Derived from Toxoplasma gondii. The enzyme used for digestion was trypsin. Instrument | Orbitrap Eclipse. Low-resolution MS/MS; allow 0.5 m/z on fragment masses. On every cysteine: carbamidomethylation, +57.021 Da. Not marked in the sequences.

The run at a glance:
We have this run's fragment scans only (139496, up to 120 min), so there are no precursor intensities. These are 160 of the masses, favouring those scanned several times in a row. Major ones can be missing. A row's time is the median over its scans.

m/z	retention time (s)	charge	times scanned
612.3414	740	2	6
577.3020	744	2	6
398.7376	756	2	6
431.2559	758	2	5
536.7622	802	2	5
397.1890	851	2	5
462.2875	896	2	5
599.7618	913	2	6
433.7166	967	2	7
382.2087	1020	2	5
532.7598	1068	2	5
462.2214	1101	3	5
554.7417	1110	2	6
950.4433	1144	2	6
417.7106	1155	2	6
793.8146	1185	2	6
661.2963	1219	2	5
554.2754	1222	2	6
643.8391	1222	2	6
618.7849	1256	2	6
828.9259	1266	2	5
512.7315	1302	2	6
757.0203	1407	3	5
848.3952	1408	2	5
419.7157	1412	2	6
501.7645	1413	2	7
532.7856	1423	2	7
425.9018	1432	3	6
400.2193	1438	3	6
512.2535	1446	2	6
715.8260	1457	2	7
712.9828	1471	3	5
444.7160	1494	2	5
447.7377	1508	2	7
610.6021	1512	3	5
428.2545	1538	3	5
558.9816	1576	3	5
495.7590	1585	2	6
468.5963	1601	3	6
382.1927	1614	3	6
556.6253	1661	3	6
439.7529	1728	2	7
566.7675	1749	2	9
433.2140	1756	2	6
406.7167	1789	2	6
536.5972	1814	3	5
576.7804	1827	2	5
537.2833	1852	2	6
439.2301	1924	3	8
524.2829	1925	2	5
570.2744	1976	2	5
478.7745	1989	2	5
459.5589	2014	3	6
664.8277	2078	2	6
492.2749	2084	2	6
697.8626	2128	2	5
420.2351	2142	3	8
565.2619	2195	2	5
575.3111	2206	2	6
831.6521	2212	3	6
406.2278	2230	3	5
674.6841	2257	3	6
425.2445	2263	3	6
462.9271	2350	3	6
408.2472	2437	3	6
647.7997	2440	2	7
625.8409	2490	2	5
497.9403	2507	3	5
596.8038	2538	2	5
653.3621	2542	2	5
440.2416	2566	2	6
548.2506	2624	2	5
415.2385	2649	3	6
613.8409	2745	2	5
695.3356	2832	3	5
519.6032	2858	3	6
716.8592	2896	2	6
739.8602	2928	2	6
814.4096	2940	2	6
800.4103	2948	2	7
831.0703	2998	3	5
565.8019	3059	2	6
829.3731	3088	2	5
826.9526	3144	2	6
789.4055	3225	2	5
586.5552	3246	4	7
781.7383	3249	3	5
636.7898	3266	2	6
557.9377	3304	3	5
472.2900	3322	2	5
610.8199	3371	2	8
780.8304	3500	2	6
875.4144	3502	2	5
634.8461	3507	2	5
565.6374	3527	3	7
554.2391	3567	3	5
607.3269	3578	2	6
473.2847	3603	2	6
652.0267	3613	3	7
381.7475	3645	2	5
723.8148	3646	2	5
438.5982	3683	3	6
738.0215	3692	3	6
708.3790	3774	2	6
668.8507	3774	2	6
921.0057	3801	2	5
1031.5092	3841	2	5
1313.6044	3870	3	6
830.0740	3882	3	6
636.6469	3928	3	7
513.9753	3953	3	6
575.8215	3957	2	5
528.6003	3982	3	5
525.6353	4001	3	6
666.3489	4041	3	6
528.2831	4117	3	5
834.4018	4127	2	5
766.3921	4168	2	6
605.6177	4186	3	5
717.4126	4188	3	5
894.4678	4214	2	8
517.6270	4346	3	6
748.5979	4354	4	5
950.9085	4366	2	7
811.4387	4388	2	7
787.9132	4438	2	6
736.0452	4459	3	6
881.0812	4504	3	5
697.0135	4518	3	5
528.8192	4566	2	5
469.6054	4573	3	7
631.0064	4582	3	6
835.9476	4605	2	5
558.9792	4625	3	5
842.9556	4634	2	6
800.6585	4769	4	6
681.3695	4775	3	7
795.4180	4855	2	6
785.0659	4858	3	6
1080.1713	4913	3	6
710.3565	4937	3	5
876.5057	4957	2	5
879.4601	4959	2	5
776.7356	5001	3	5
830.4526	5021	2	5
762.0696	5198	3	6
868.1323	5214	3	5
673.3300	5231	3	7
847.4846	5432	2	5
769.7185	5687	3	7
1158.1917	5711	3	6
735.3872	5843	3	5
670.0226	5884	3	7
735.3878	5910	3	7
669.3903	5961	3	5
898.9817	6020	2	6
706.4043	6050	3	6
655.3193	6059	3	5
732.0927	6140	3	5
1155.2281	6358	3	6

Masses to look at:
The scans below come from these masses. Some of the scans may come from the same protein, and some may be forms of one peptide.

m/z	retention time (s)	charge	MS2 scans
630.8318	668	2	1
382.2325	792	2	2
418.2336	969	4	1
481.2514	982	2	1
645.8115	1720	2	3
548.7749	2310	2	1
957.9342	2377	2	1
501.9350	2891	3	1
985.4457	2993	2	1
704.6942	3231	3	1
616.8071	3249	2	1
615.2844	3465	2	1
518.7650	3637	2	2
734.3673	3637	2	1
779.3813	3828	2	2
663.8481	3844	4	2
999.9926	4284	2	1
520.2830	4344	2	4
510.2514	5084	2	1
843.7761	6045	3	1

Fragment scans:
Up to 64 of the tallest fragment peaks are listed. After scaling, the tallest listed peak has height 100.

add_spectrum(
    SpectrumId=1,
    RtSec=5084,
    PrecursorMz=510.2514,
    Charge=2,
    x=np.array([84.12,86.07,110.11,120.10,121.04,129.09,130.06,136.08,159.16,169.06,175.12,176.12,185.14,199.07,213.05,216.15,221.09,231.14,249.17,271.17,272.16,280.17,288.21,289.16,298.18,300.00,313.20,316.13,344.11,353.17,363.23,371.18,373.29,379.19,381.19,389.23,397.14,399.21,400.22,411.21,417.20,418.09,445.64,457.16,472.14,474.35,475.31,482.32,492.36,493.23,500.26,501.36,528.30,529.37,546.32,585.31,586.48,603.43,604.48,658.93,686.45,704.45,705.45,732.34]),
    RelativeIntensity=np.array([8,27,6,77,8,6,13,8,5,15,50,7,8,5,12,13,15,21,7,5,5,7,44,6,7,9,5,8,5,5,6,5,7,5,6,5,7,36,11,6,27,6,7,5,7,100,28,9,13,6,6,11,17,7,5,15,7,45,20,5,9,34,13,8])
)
Explained peaks:
m/z 175.12: y1 +R
m/z 288.21: y2 +I
m/z 474.35: y3 +W
m/z 603.43: y4 +E
m/z 704.45: y5 +T
m/z 169.06: b2 +[Gln->pyro-Glu]-QG
m/z 316.13: b3 +F
m/z 417.20: b4 +T
m/z 546.32: b5 +E
m/z 732.34: b6 +W
m/z 271.17: y2-17
m/z 585.31: y4-18
m/z 686.45: y5-18
m/z 298.18: b3-18
m/z 399.21: b4-18
m/z 528.30: b5-18
m/z 84.12: a1
m/z 389.23: a4
m/z 501.36: prec-18^2+
m/z 86.07: imm(L/I)
m/z 120.10: imm(F)
m/z 159.16: imm(W)
m/z 400.22: b4-18 13C
m/z 418.09: b4 13C
m/z 475.31: y3 13C
m/z 529.37: b5-18 13C
m/z 586.48: y4-18 13C
m/z 604.48: y4 13C
m/z 705.45: y5 13C
What it could be:
* [Gln->pyro-Glu]-QGFTEWIR (prob. 99%)
From: MC family transporter, putative (TGME49_249702, A0A125YVW4)

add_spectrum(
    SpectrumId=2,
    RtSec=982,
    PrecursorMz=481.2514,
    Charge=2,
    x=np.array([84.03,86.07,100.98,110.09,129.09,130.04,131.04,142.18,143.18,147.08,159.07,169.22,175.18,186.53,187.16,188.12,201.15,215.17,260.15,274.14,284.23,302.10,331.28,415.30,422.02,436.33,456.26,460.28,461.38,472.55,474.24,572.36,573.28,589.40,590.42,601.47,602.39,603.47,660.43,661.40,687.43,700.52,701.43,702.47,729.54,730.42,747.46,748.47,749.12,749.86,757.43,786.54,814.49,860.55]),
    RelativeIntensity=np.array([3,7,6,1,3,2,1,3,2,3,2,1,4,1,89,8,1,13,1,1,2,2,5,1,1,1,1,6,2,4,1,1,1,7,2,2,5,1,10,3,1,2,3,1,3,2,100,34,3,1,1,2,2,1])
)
Explained peaks:
m/z 175.18: y1 +R
m/z 331.28: y3 +GV
m/z 460.28: y4 +E
m/z 589.40: y5 +E
m/z 660.43: y6 +A
m/z 747.46: y7 +S
m/z 215.17: b2 +TI
m/z 729.54: y7-18
m/z 187.16: a2
m/z 86.07: imm(L/I)
m/z 461.38: y4 13C
m/z 590.42: y5 13C
m/z 661.40: y6 13C
m/z 748.47: y7 13C
What it could be:
* TISAEEGVR (prob. 99%)
From: MC family transporter, putative (TGME49_249702, A0A125YVW4)

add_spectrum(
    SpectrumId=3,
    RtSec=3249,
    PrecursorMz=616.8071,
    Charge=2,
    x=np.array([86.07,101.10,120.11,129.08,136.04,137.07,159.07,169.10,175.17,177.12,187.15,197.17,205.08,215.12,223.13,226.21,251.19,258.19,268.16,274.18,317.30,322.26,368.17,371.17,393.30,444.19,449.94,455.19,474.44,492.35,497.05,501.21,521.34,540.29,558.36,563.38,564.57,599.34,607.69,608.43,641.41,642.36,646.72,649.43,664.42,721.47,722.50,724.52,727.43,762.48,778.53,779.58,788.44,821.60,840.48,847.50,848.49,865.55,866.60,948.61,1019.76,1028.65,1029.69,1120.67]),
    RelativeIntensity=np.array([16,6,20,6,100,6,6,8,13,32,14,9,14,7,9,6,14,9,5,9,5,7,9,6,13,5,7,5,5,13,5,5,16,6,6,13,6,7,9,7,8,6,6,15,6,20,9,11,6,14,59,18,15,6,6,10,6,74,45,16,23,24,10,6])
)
Explained peaks:
m/z 175.17: y1 +R
m/z 322.26: y2 +F
m/z 393.30: y3 +A
m/z 492.35: y4 +V
m/z 563.38: y5 +A
m/z 664.42: y6 +T
m/z 721.47: y7 +G
m/z 778.53: y8 +G
m/z 865.55: y9 +S
m/z 1028.65: y10 +Y
m/z 205.08: b2 +GF
m/z 368.17: b3 +Y
m/z 455.19: b4 +S
m/z 840.48: b9
m/z 474.44: y4-18
m/z 847.50: y9-18
m/z 187.15: b2-18
m/z 177.12: a2
m/z 607.69: prec-18^2+
m/z 120.11: imm(F)
m/z 136.04: imm(Y)
m/z 564.57: y5 13C
m/z 722.50: y7 13C
m/z 779.58: y8 13C
m/z 866.60: y9 13C
m/z 1029.69: y10 13C
What it could be:
* GFYSGGTAVAFR (prob. 99%)
From: MC family transporter, putative (TGME49_249702, A0A125YVW4)

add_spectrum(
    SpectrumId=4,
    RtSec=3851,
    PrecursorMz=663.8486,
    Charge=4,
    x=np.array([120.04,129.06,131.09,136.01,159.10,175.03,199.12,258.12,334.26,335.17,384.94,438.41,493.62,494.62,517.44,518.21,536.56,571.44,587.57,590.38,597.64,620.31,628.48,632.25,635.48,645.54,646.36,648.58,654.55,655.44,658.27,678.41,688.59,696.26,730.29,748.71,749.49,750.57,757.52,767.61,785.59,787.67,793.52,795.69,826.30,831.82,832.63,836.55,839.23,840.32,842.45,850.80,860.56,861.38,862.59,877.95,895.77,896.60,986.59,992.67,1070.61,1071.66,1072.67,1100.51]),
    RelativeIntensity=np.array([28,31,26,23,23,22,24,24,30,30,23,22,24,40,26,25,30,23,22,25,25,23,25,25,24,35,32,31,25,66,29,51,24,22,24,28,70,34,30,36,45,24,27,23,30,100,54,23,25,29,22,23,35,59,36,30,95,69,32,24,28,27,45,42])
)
Explained peaks: none
What it could be: no peptide assigned

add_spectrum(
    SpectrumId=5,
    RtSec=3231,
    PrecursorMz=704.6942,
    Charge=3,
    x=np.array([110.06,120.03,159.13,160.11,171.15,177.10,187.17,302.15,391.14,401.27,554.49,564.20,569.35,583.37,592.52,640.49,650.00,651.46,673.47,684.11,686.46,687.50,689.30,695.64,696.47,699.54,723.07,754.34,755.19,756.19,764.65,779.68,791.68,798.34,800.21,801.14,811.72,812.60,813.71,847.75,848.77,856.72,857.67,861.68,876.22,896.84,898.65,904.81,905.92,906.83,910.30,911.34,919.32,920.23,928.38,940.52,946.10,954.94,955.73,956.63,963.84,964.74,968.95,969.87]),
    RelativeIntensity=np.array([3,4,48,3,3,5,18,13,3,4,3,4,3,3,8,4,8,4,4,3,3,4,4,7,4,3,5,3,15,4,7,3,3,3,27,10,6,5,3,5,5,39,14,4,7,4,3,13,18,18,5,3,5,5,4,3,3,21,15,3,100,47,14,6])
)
Explained peaks:
m/z 177.10: y2 +SA
m/z 592.52: y10^2+
m/z 650.00: y11^2+ +D
m/z 800.21: y14^2+ +AND
m/z 856.72: y15^2+ +L
m/z 905.92: y16^2+ +V
m/z 963.84: y17^2+ +D
m/z 187.17: b2 +SV
m/z 302.15: b3 +D
m/z 401.27: b4 +V
m/z 904.81: b16^2+
m/z 968.95: b17^2+ +Q
m/z 159.13: a2
m/z 954.94: y17-17^2+ or y17-18^2+
What it could be:
* SVDVLANDDNRRPLIEQSA (prob. 99%)
From: Transmembrane protein (TGME49_218240, A0A125YRT6)

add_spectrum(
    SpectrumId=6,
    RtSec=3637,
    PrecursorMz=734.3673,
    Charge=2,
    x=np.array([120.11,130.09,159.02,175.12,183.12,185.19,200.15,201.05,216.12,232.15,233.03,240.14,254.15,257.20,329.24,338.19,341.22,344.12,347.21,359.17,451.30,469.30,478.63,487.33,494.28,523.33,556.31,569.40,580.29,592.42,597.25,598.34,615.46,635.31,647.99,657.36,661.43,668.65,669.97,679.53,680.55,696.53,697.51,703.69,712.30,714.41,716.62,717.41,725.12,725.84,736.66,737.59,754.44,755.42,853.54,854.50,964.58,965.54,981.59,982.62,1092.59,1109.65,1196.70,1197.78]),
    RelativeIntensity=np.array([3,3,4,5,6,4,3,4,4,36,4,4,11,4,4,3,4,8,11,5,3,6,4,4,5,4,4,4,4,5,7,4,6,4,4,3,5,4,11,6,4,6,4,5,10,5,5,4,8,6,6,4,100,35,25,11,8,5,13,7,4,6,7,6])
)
Explained peaks:
m/z 175.12: y1 +R
m/z 232.15: y2 +G
m/z 347.21: y3 +N[Deamidated]
m/z 494.28: y4 +F
m/z 657.36: y5 +Y
m/z 754.44: y6 +P
m/z 853.54: y7 +V
m/z 981.59: y8 +Q
m/z 1109.65: y9 +Q
m/z 1196.70: y10 +S
m/z 487.33: b5
m/z 615.46: b6 +Q
m/z 714.41: b7 +V
m/z 329.24: y3-18
m/z 964.58: y8-17
m/z 1092.59: y9-17
m/z 254.15: b3-18
m/z 341.22: b4-18
m/z 469.30: b5-18
m/z 696.53: b7-18
m/z 120.11: imm(F)
m/z 755.42: y6 13C
m/z 854.50: y7 13C
m/z 965.54: y8-17 13C
m/z 982.62: y8 13C
m/z 1197.78: y10 13C
What it could be:
* GTLSQQVPYFN[Deamidated]GR (prob. 98%)
From: H/ACA ribonucleoprotein complex subunit (TGME49_272010, A0A125YY66)

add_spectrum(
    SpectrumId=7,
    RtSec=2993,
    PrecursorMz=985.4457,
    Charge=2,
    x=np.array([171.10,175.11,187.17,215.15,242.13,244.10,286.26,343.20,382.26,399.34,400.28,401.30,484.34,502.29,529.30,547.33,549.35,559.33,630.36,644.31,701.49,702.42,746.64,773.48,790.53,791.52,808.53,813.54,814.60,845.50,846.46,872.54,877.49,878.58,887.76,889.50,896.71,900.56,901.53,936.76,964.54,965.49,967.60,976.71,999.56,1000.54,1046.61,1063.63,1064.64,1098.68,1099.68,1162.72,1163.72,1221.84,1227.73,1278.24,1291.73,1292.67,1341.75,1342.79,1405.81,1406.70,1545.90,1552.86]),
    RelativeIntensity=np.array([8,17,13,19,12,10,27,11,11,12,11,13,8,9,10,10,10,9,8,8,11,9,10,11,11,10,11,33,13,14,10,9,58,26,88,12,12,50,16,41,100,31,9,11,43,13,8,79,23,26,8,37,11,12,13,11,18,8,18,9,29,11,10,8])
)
Explained peaks:
m/z 175.11: y1 +R
m/z 877.49: y7
m/z 964.54: y8 +S
m/z 1063.63: y9 +V
m/z 1162.72: y10 +V
m/z 1291.73: y11 +E
m/z 1405.81: y12 +N
m/z 1552.86: y13 +F
m/z 808.53: b8
m/z 1046.61: y9-17
m/z 171.10: b2-18
m/z 343.20: b4-18
m/z 401.30: b5-17
m/z 547.33: b6-18
m/z 790.53: b8-18
m/z 889.50: b9-18
m/z 976.71: prec-18^2+
m/z 878.58: y7 13C
m/z 965.49: y8 13C
m/z 1064.64: y9 13C
m/z 1163.72: y10 13C
m/z 1292.67: y11 13C
m/z 1406.70: y12 13C
What it could be:
* STATGFNEVVSPEEM[Oxidation]EAR (prob. 90%)
From: RNA recognition motif-containing protein (TGME49_215400, S8EZB3)

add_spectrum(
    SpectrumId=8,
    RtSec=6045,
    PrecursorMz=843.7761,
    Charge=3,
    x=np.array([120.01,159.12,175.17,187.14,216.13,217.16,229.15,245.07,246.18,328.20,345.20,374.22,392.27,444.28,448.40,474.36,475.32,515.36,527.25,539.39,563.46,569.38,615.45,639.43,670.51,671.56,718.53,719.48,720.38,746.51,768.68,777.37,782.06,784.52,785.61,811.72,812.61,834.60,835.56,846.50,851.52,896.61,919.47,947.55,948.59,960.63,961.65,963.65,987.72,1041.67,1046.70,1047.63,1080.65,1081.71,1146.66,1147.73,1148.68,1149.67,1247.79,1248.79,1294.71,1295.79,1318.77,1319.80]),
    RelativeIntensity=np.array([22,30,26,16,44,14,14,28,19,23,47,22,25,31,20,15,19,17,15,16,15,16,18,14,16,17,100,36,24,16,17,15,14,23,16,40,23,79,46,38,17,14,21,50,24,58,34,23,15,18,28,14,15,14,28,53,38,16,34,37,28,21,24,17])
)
Explained peaks:
m/z 175.17: y1 +R
m/z 246.18: y2 +A
m/z 474.36: y4 +EV
m/z 718.53: y6 +PF
m/z 846.50: y7 +Q
m/z 960.63: y8 +N
m/z 1146.66: y9 +W
m/z 1247.79: y10 +T
m/z 1318.77: y11 +A
m/z 216.13: b2 +SQ
m/z 444.28: b4 +EV
m/z 784.52: b8
m/z 229.15: y2-17
m/z 1080.65: b12-18
m/z 515.36: a5
m/z 328.20: b3-17 or y3-17
m/z 345.20: b3 or y3
m/z 120.01: imm(F)
m/z 159.12: imm(W)
m/z 719.48: y6 13C
m/z 961.65: y8 13C
m/z 1319.80: y11 13C
What it could be:
* SQEVVAGIVGGTLATWNQPFEVAR (prob. 99%)
From: MC family transporter, putative (TGME49_249702, A0A125YVW4)

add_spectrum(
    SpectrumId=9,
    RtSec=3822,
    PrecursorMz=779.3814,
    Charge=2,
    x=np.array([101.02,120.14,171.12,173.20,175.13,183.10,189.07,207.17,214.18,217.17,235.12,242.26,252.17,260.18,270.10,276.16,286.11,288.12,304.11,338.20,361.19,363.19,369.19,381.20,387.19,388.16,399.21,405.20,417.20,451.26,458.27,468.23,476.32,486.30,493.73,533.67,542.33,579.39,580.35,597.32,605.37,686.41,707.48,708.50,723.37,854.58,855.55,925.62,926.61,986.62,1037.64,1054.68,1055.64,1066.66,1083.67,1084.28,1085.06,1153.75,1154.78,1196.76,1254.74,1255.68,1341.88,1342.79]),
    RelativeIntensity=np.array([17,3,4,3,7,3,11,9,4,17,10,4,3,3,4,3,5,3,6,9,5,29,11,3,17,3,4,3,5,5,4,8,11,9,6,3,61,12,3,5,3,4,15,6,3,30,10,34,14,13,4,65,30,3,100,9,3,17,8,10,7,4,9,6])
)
Explained peaks:
m/z 175.13: y1 +R
m/z 338.20: y2 +Y
m/z 451.26: y3 +I
m/z 579.39: y4 +Q
m/z 707.48: y5 +Q
m/z 854.58: y6 +F
m/z 925.62: y7 +A
m/z 1054.68: y8 +E
m/z 1153.75: y9 +V
m/z 1254.74: y10 +T
m/z 1341.88: y11 +S
m/z 217.17: b2 +SE
m/z 304.11: b3 +S
m/z 405.20: b4 +T
m/z 1037.64: y8-17
m/z 286.11: b3-18
m/z 387.19: b4-18
m/z 486.30: b5-18
m/z 686.41: b7-18
m/z 189.07: a2
m/z 276.16: a3
m/z 476.32: a5
m/z 605.37: a6
m/z 120.14: imm(F)
m/z 388.16: b4-18 13C
m/z 580.35: y4 13C
m/z 708.50: y5 13C
m/z 855.55: y6 13C
m/z 926.61: y7 13C
m/z 1055.64: y8 13C
m/z 1154.78: y9 13C
m/z 1255.68: y10 13C
m/z 1342.79: y11 13C
What it could be:
* SESTVEAFQQIYR (prob. 99%)
From: MC family transporter, putative (TGME49_249702, A0A125YVW4)

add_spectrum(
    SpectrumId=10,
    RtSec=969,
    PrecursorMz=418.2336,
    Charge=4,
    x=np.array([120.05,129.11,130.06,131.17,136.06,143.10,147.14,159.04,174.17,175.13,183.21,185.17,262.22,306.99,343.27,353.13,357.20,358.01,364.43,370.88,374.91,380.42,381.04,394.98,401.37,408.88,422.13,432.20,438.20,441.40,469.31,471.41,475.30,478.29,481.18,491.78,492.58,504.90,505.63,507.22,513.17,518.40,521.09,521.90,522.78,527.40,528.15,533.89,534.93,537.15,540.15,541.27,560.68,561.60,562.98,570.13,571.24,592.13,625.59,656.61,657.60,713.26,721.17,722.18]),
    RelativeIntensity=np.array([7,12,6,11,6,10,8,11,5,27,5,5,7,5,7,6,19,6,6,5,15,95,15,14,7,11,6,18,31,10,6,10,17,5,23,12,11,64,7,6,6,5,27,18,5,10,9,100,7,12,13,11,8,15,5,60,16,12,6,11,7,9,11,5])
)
Explained peaks: none
What it could be: no peptide assigned

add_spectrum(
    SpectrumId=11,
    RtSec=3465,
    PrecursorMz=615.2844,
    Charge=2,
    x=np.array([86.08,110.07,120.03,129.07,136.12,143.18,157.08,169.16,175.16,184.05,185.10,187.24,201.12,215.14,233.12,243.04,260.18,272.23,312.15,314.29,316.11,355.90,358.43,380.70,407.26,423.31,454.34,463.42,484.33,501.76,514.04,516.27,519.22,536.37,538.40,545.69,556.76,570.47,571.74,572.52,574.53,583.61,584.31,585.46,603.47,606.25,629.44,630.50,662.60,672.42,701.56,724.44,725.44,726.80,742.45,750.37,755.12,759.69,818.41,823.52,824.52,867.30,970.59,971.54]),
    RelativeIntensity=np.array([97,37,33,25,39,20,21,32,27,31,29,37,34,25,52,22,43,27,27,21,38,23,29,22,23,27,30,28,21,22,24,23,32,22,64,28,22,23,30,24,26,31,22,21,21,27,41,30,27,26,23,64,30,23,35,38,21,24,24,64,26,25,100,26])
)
Explained peaks:
m/z 175.16: y1 +R
m/z 423.31: y3 +FT
m/z 538.40: y4 +D
m/z 724.44: y6 +GE
m/z 823.52: y7 +V
m/z 970.59: y8 +F
m/z 260.18: b2 +VC
m/z 407.26: b3 +F
m/z 606.25: prec-18^2+
m/z 120.03: imm(F)
m/z 725.44: y6 13C
m/z 824.52: y7 13C
m/z 971.54: y8 13C
What it could be:
* VCFVGEDFTR (prob. 99%)
From: Ribosome biogenesis protein NSA2 homolog (TGME49_242800, A0A125YNA9)

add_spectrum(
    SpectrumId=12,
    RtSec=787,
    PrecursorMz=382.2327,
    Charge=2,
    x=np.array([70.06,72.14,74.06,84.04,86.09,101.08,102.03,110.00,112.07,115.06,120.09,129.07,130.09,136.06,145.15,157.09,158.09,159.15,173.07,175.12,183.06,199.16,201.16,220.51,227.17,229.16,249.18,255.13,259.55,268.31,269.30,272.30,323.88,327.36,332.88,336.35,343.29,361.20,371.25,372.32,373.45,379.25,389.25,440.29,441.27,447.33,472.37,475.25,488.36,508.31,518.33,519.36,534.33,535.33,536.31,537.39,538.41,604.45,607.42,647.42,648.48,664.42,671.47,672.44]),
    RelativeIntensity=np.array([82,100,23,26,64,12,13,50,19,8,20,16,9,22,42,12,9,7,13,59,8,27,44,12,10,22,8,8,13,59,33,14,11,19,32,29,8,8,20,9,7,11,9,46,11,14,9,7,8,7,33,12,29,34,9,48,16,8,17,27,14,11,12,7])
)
Explained peaks:
m/z 175.12: y1 +R
m/z 272.30: y2 +P
m/z 129.07: b2 +AG
m/z 379.25: b4 +LH
m/z 157.09: y1-18
m/z 255.13: y2-17
m/z 361.20: b4-18
m/z 475.25: b5-17
m/z 101.08: a2
m/z 70.06: imm(P)
m/z 86.09: imm(L/I)
m/z 110.00: imm(H)
What it could be:
* AGLHLPR (prob. 90%)
From: Cyclin-dependent kinase 2 homolog (cdk, Q8I742)

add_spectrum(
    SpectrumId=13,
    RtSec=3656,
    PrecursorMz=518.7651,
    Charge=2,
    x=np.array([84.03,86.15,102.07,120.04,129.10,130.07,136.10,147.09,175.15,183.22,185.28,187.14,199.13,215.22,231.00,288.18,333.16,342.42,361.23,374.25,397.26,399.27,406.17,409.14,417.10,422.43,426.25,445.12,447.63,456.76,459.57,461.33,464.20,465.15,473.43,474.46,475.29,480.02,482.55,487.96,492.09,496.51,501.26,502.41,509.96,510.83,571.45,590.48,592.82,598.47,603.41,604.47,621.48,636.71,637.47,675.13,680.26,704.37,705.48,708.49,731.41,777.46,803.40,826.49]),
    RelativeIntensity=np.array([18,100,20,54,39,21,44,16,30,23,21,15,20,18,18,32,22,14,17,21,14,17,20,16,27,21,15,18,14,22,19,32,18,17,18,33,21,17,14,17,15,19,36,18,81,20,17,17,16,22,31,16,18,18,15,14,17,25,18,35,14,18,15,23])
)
Relative to scan 1, the neutral mass is about 17.03 Da heavier. The peaks in common include that scan's y1, y2, y3, y4 and y5. Moved by the same mass: that scan's b3 to 333.16.
Explained peaks:
m/z 175.15: y1 +R
m/z 288.18: y2 +I
m/z 474.46: y3 +W
m/z 603.41: y4 +E
m/z 704.37: y5 +T
m/z 426.25: y6^2+ +F
m/z 333.16: b3 +QGF
m/z 731.41: b6-18
m/z 509.96: prec-18^2+
m/z 86.15: imm(L/I)
m/z 120.04: imm(F)
m/z 604.47: y4 13C
What it could be:
* QGFTEWIR (prob. 98%)
From: MC family transporter, putative (TGME49_249702, A0A125YVW4)

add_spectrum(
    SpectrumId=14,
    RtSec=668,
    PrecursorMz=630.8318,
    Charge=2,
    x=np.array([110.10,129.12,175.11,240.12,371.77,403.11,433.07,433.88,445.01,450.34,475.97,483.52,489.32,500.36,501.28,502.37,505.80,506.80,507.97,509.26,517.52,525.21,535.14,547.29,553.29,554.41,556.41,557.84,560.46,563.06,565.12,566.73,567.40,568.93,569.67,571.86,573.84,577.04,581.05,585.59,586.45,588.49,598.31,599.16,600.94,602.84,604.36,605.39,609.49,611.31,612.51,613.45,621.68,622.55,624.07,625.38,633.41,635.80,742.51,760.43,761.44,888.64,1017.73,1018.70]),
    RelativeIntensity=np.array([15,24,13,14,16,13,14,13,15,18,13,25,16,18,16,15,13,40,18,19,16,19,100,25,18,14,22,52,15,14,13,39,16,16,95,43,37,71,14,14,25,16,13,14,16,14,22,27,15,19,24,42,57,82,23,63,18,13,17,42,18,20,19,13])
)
Explained peaks:
m/z 175.11: y1 +R
m/z 489.32: y5
m/z 560.46: y6 +A
m/z 760.43: y8 +EA
m/z 888.64: y9 +K
m/z 445.01: y9^2+
m/z 1017.73: y10 +E
m/z 566.73: y11^2+ +D
m/z 742.51: y8-18
m/z 612.51: b5-18
m/z 613.45: b5-17
m/z 621.68: prec-18^2+
m/z 761.44: y8 13C
m/z 1018.70: y10 13C
What it could be:
* KDEKEAASGVAR (prob. 90%)
From: Transmembrane protein (TGME49_218240, A0A125YRT6)

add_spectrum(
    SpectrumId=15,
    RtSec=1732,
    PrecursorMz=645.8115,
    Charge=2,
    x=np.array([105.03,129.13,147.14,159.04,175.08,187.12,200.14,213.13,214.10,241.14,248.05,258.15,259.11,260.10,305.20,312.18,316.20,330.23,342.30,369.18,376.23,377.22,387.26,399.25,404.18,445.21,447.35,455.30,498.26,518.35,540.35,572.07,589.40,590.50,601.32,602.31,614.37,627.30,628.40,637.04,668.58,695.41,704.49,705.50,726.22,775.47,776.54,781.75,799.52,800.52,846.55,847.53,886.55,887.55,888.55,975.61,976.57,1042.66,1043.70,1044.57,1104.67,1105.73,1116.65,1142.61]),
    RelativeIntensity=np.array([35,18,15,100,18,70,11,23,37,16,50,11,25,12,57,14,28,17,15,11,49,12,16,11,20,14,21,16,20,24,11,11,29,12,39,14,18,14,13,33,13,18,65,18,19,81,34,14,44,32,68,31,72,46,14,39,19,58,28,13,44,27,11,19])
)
Explained peaks:
m/z 147.14: y1 +K
m/z 305.20: y3 +SA
m/z 376.23: y4 +A
m/z 447.35: y5 +A
m/z 518.35: y6 +A
m/z 589.40: y7 +A
m/z 704.49: y8 +D
m/z 775.47: y9 +A
m/z 846.55: y10 +A
m/z 975.61: y11 +E
m/z 1104.67: y12 +E
m/z 187.12: b2 +SV
m/z 316.20: b3 +E
m/z 445.21: b4 +E
m/z 129.13: y1-18
m/z 200.14: y2-18
m/z 498.26: b5-18
m/z 159.04: a2
m/z 637.04: prec-18^2+
m/z 377.22: y4 13C
m/z 590.50: y7 13C
m/z 705.50: y8 13C
m/z 776.54: y9 13C
m/z 847.53: y10 13C
m/z 976.57: y11 13C
m/z 1105.73: y12 13C
What it could be:
* SVEEAADAAAASAK (prob. 99%)
From: Transmembrane protein (TGME49_218240, A0A125YRT6)

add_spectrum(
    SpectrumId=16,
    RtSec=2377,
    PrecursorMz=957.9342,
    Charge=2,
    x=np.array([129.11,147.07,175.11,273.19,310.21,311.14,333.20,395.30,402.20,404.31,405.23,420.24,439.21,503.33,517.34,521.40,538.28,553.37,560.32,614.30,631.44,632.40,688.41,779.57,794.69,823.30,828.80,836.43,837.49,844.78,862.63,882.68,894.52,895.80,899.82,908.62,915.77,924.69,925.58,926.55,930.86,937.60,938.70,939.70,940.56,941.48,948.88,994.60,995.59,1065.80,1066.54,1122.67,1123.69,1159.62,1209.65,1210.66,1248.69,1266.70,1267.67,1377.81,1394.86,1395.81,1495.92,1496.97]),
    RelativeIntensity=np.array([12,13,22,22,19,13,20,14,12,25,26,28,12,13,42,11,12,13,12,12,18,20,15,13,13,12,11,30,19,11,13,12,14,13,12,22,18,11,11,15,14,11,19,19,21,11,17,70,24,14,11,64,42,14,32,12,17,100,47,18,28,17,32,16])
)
Explained peaks:
m/z 175.11: y1 +R
m/z 333.20: y3 +SA
m/z 404.31: y4 +A
m/z 517.34: y5 +I
m/z 632.40: y6 +D
m/z 779.57: y7 +F
m/z 836.43: y8 +G
m/z 937.60: y9 +T
m/z 994.60: y10 +G
m/z 1122.67: y12 +GA
m/z 1209.65: y13 +S
m/z 1266.70: y14 +G
m/z 1394.86: y15 +Q
m/z 1495.92: y16 +T
m/z 273.19: b3 +SGQ
m/z 420.24: b4 +M[Oxidation]
m/z 521.40: b5 +T
m/z 1248.69: y14-18
m/z 402.20: b4-18
m/z 503.33: b5-18
m/z 688.41: b7-18
m/z 948.88: prec-18^2+
m/z 837.49: y8 13C
m/z 995.59: y10 13C
m/z 1123.69: y12 13C
m/z 1210.66: y13 13C
m/z 1267.67: y14 13C
m/z 1395.81: y15 13C
m/z 1496.97: y16 13C
What it could be:
* SGQM[Oxidation]TQGSGAGTGFDIASAR (prob. 99%)
From: SAC3/GANP family protein (TGME49_259990, A0A125YQJ8)

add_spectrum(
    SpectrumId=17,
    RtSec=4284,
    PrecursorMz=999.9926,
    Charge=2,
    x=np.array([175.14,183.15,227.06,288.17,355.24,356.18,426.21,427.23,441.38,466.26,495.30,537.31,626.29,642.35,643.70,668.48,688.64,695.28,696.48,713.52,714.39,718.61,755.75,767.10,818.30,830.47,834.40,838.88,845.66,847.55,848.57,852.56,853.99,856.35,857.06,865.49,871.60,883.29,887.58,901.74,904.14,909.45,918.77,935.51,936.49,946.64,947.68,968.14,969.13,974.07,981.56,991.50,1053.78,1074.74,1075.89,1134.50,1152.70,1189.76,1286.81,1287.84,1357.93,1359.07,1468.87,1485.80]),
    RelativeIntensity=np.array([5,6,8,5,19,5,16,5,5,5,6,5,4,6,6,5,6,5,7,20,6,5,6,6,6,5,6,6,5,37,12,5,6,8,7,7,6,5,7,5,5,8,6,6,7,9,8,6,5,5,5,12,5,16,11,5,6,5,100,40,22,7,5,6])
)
Explained peaks:
m/z 175.14: y1 +R
m/z 847.55: y7
m/z 946.64: y8 +V
m/z 1074.74: y10 +GA
m/z 1189.76: y11 +D
m/z 1286.81: y12 +P
m/z 1357.93: y13 +A
m/z 1485.80: y14 +Q
m/z 288.17: b3 +SAE
m/z 642.35: b6 +PEQ
m/z 713.52: b7 +A
m/z 1152.70: b12
m/z 830.47: y7-17
m/z 1468.87: y14-17
m/z 696.48: b7-17
m/z 714.39: b7 13C
m/z 848.57: y7 13C
m/z 1075.89: y10 13C
m/z 1287.84: y12 13C
m/z 1359.07: y13 13C
What it could be:
* SAEPEQAPDGAVPAYLLDR (prob. 99%)
From: Ribosome biogenesis protein NSA2 homolog (TGME49_242800, A0A125YNA9)

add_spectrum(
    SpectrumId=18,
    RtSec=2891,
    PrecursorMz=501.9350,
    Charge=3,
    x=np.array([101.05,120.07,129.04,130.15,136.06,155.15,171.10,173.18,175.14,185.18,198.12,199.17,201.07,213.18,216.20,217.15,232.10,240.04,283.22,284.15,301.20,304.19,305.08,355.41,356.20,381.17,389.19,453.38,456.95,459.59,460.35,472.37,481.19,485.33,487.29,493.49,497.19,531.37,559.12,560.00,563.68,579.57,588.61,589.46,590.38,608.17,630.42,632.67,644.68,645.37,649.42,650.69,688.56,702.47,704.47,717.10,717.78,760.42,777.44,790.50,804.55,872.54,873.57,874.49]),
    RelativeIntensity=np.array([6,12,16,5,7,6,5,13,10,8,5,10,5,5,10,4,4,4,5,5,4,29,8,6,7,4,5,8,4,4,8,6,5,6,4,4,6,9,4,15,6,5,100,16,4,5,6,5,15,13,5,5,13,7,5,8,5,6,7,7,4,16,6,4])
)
Explained peaks: none
What it could be: not identified

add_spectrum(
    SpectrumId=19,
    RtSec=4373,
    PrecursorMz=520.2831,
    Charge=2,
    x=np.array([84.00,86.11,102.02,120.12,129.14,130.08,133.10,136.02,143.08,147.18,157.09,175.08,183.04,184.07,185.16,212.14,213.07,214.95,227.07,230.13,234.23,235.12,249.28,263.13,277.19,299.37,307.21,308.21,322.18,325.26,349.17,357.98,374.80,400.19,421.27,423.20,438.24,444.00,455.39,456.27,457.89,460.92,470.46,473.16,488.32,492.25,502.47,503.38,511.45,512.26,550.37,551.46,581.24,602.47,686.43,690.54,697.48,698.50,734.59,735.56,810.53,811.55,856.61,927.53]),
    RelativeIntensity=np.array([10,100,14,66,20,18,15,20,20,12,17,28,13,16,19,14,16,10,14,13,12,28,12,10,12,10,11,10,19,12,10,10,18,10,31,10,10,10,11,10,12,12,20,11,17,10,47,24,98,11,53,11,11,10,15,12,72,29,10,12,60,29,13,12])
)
Explained peaks:
m/z 175.08: y1 +R
m/z 322.18: y2 +F
m/z 421.27: y3 +V
m/z 550.37: y4 +E
m/z 697.48: y5 +F
m/z 810.53: y6 +L
m/z 230.13: b2 +QT
m/z 212.14: b2-18
m/z 213.07: b2-17
m/z 325.26: b3-18
m/z 511.45: prec-18^2+
m/z 86.11: imm(L/I)
m/z 120.12: imm(F)
m/z 551.46: y4 13C
m/z 698.50: y5 13C
m/z 811.55: y6 13C
What it could be:
* QTLFEVFR (prob. 99%)
From: MC family transporter, putative (TGME49_249702, A0A125YVW4)

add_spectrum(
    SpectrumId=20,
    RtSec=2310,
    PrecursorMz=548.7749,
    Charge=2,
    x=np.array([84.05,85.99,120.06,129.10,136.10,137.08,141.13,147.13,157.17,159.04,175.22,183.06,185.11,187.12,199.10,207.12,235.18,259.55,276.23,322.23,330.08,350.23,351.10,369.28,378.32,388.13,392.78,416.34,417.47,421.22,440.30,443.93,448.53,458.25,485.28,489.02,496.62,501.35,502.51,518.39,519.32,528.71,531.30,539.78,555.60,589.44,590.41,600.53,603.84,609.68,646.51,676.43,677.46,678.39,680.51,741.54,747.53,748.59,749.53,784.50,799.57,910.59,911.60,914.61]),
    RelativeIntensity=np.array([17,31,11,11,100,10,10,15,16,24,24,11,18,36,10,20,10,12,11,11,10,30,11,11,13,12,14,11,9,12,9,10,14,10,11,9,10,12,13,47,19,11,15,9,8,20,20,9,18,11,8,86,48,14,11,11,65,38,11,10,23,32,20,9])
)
Explained peaks:
m/z 175.22: y1 +R
m/z 518.39: y4 +PVF
m/z 589.44: y5 +A
m/z 676.43: y6 +S
m/z 747.53: y7 +A
m/z 910.59: y8 +Y
m/z 187.12: b2 +GE
m/z 350.23: b3 +Y
m/z 421.22: b4 +A
m/z 157.17: y1-18
m/z 501.35: y4-17
m/z 322.23: y2 or a3
m/z 539.78: prec-18^2+
m/z 120.06: imm(F)
m/z 136.10: imm(Y)
m/z 519.32: y4 13C
m/z 677.46: y6 13C
m/z 748.59: y7 13C
m/z 911.60: y8 13C
What it could be:
* GEYASAPVFR (prob. 99%)
From: Transmembrane protein (TGME49_218240, A0A125YRT6)

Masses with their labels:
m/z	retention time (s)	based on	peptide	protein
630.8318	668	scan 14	KDEKEAASGVAR	Transmembrane protein (A0A125YRT6)
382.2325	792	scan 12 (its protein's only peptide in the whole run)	AGLHLPR	cdk (rests on one peptide)
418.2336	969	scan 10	no label	-
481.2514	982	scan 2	TISAEEGVR	MC family transporter, putative (A0A125YVW4)
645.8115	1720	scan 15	SVEEAADAAAASAK	Transmembrane protein (A0A125YRT6)
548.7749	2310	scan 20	GEYASAPVFR	Transmembrane protein (A0A125YRT6)
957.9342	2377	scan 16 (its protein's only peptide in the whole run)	SGQM[Oxidation]TQGSGAGTGFDIASAR	SAC3/GANP family protein (A0A125YQJ8) (rests on one peptide)
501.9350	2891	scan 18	no label	-
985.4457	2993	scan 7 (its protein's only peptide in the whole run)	STATGFNEVVSPEEM[Oxidation]EAR	RNA recognition motif-containing protein (S8EZB3) (rests on one peptide)
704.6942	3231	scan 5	SVDVLANDDNRRPLIEQSA	Transmembrane protein (A0A125YRT6)
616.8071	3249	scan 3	GFYSGGTAVAFR	MC family transporter, putative (A0A125YVW4)
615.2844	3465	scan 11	VCFVGEDFTR	Ribosome biogenesis protein NSA2 homolog (A0A125YNA9)
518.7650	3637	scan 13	QGFTEWIR	MC family transporter, putative (A0A125YVW4)
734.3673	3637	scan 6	GTLSQQVPYFN[Deamidated]GR	H/ACA ribonucleoprotein complex subunit (A0A125YY66)
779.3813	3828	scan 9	SESTVEAFQQIYR	MC family transporter, putative (A0A125YVW4)
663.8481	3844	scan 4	no label	-
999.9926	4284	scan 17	SAEPEQAPDGAVPAYLLDR	Ribosome biogenesis protein NSA2 homolog (A0A125YNA9)
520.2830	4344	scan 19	QTLFEVFR	MC family transporter, putative (A0A125YVW4)
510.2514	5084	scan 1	[Gln->pyro-Glu]-QGFTEWIR	MC family transporter, putative (A0A125YVW4)
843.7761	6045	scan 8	SQEVVAGIVGGTLATWNQPFEVAR	MC family transporter, putative (A0A125YVW4)

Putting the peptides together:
- Scans 1, 2, 3, 8, 9, 13 and 19: 6 peptides of MC family transporter, putative (TGME49_249702, A0A125YVW4). These scans cover residues 49-61, 159-170, 179-186, 201-224 and 238-254 of its 287 residues.
- Scans 5, 14, 15 and 20: 4 peptides of Transmembrane protein (TGME49_218240, A0A125YRT6). These scans cover residues 1121-1132, 1138-1151, 1205-1214 and 1228-1246 of its 1246 residues.
- Scans 11 and 17: 2 peptides of Ribosome biogenesis protein NSA2 homolog (TGME49_242800, A0A125YNA9). These scans cover residues 75-93 and 153-162 of its 260 residues.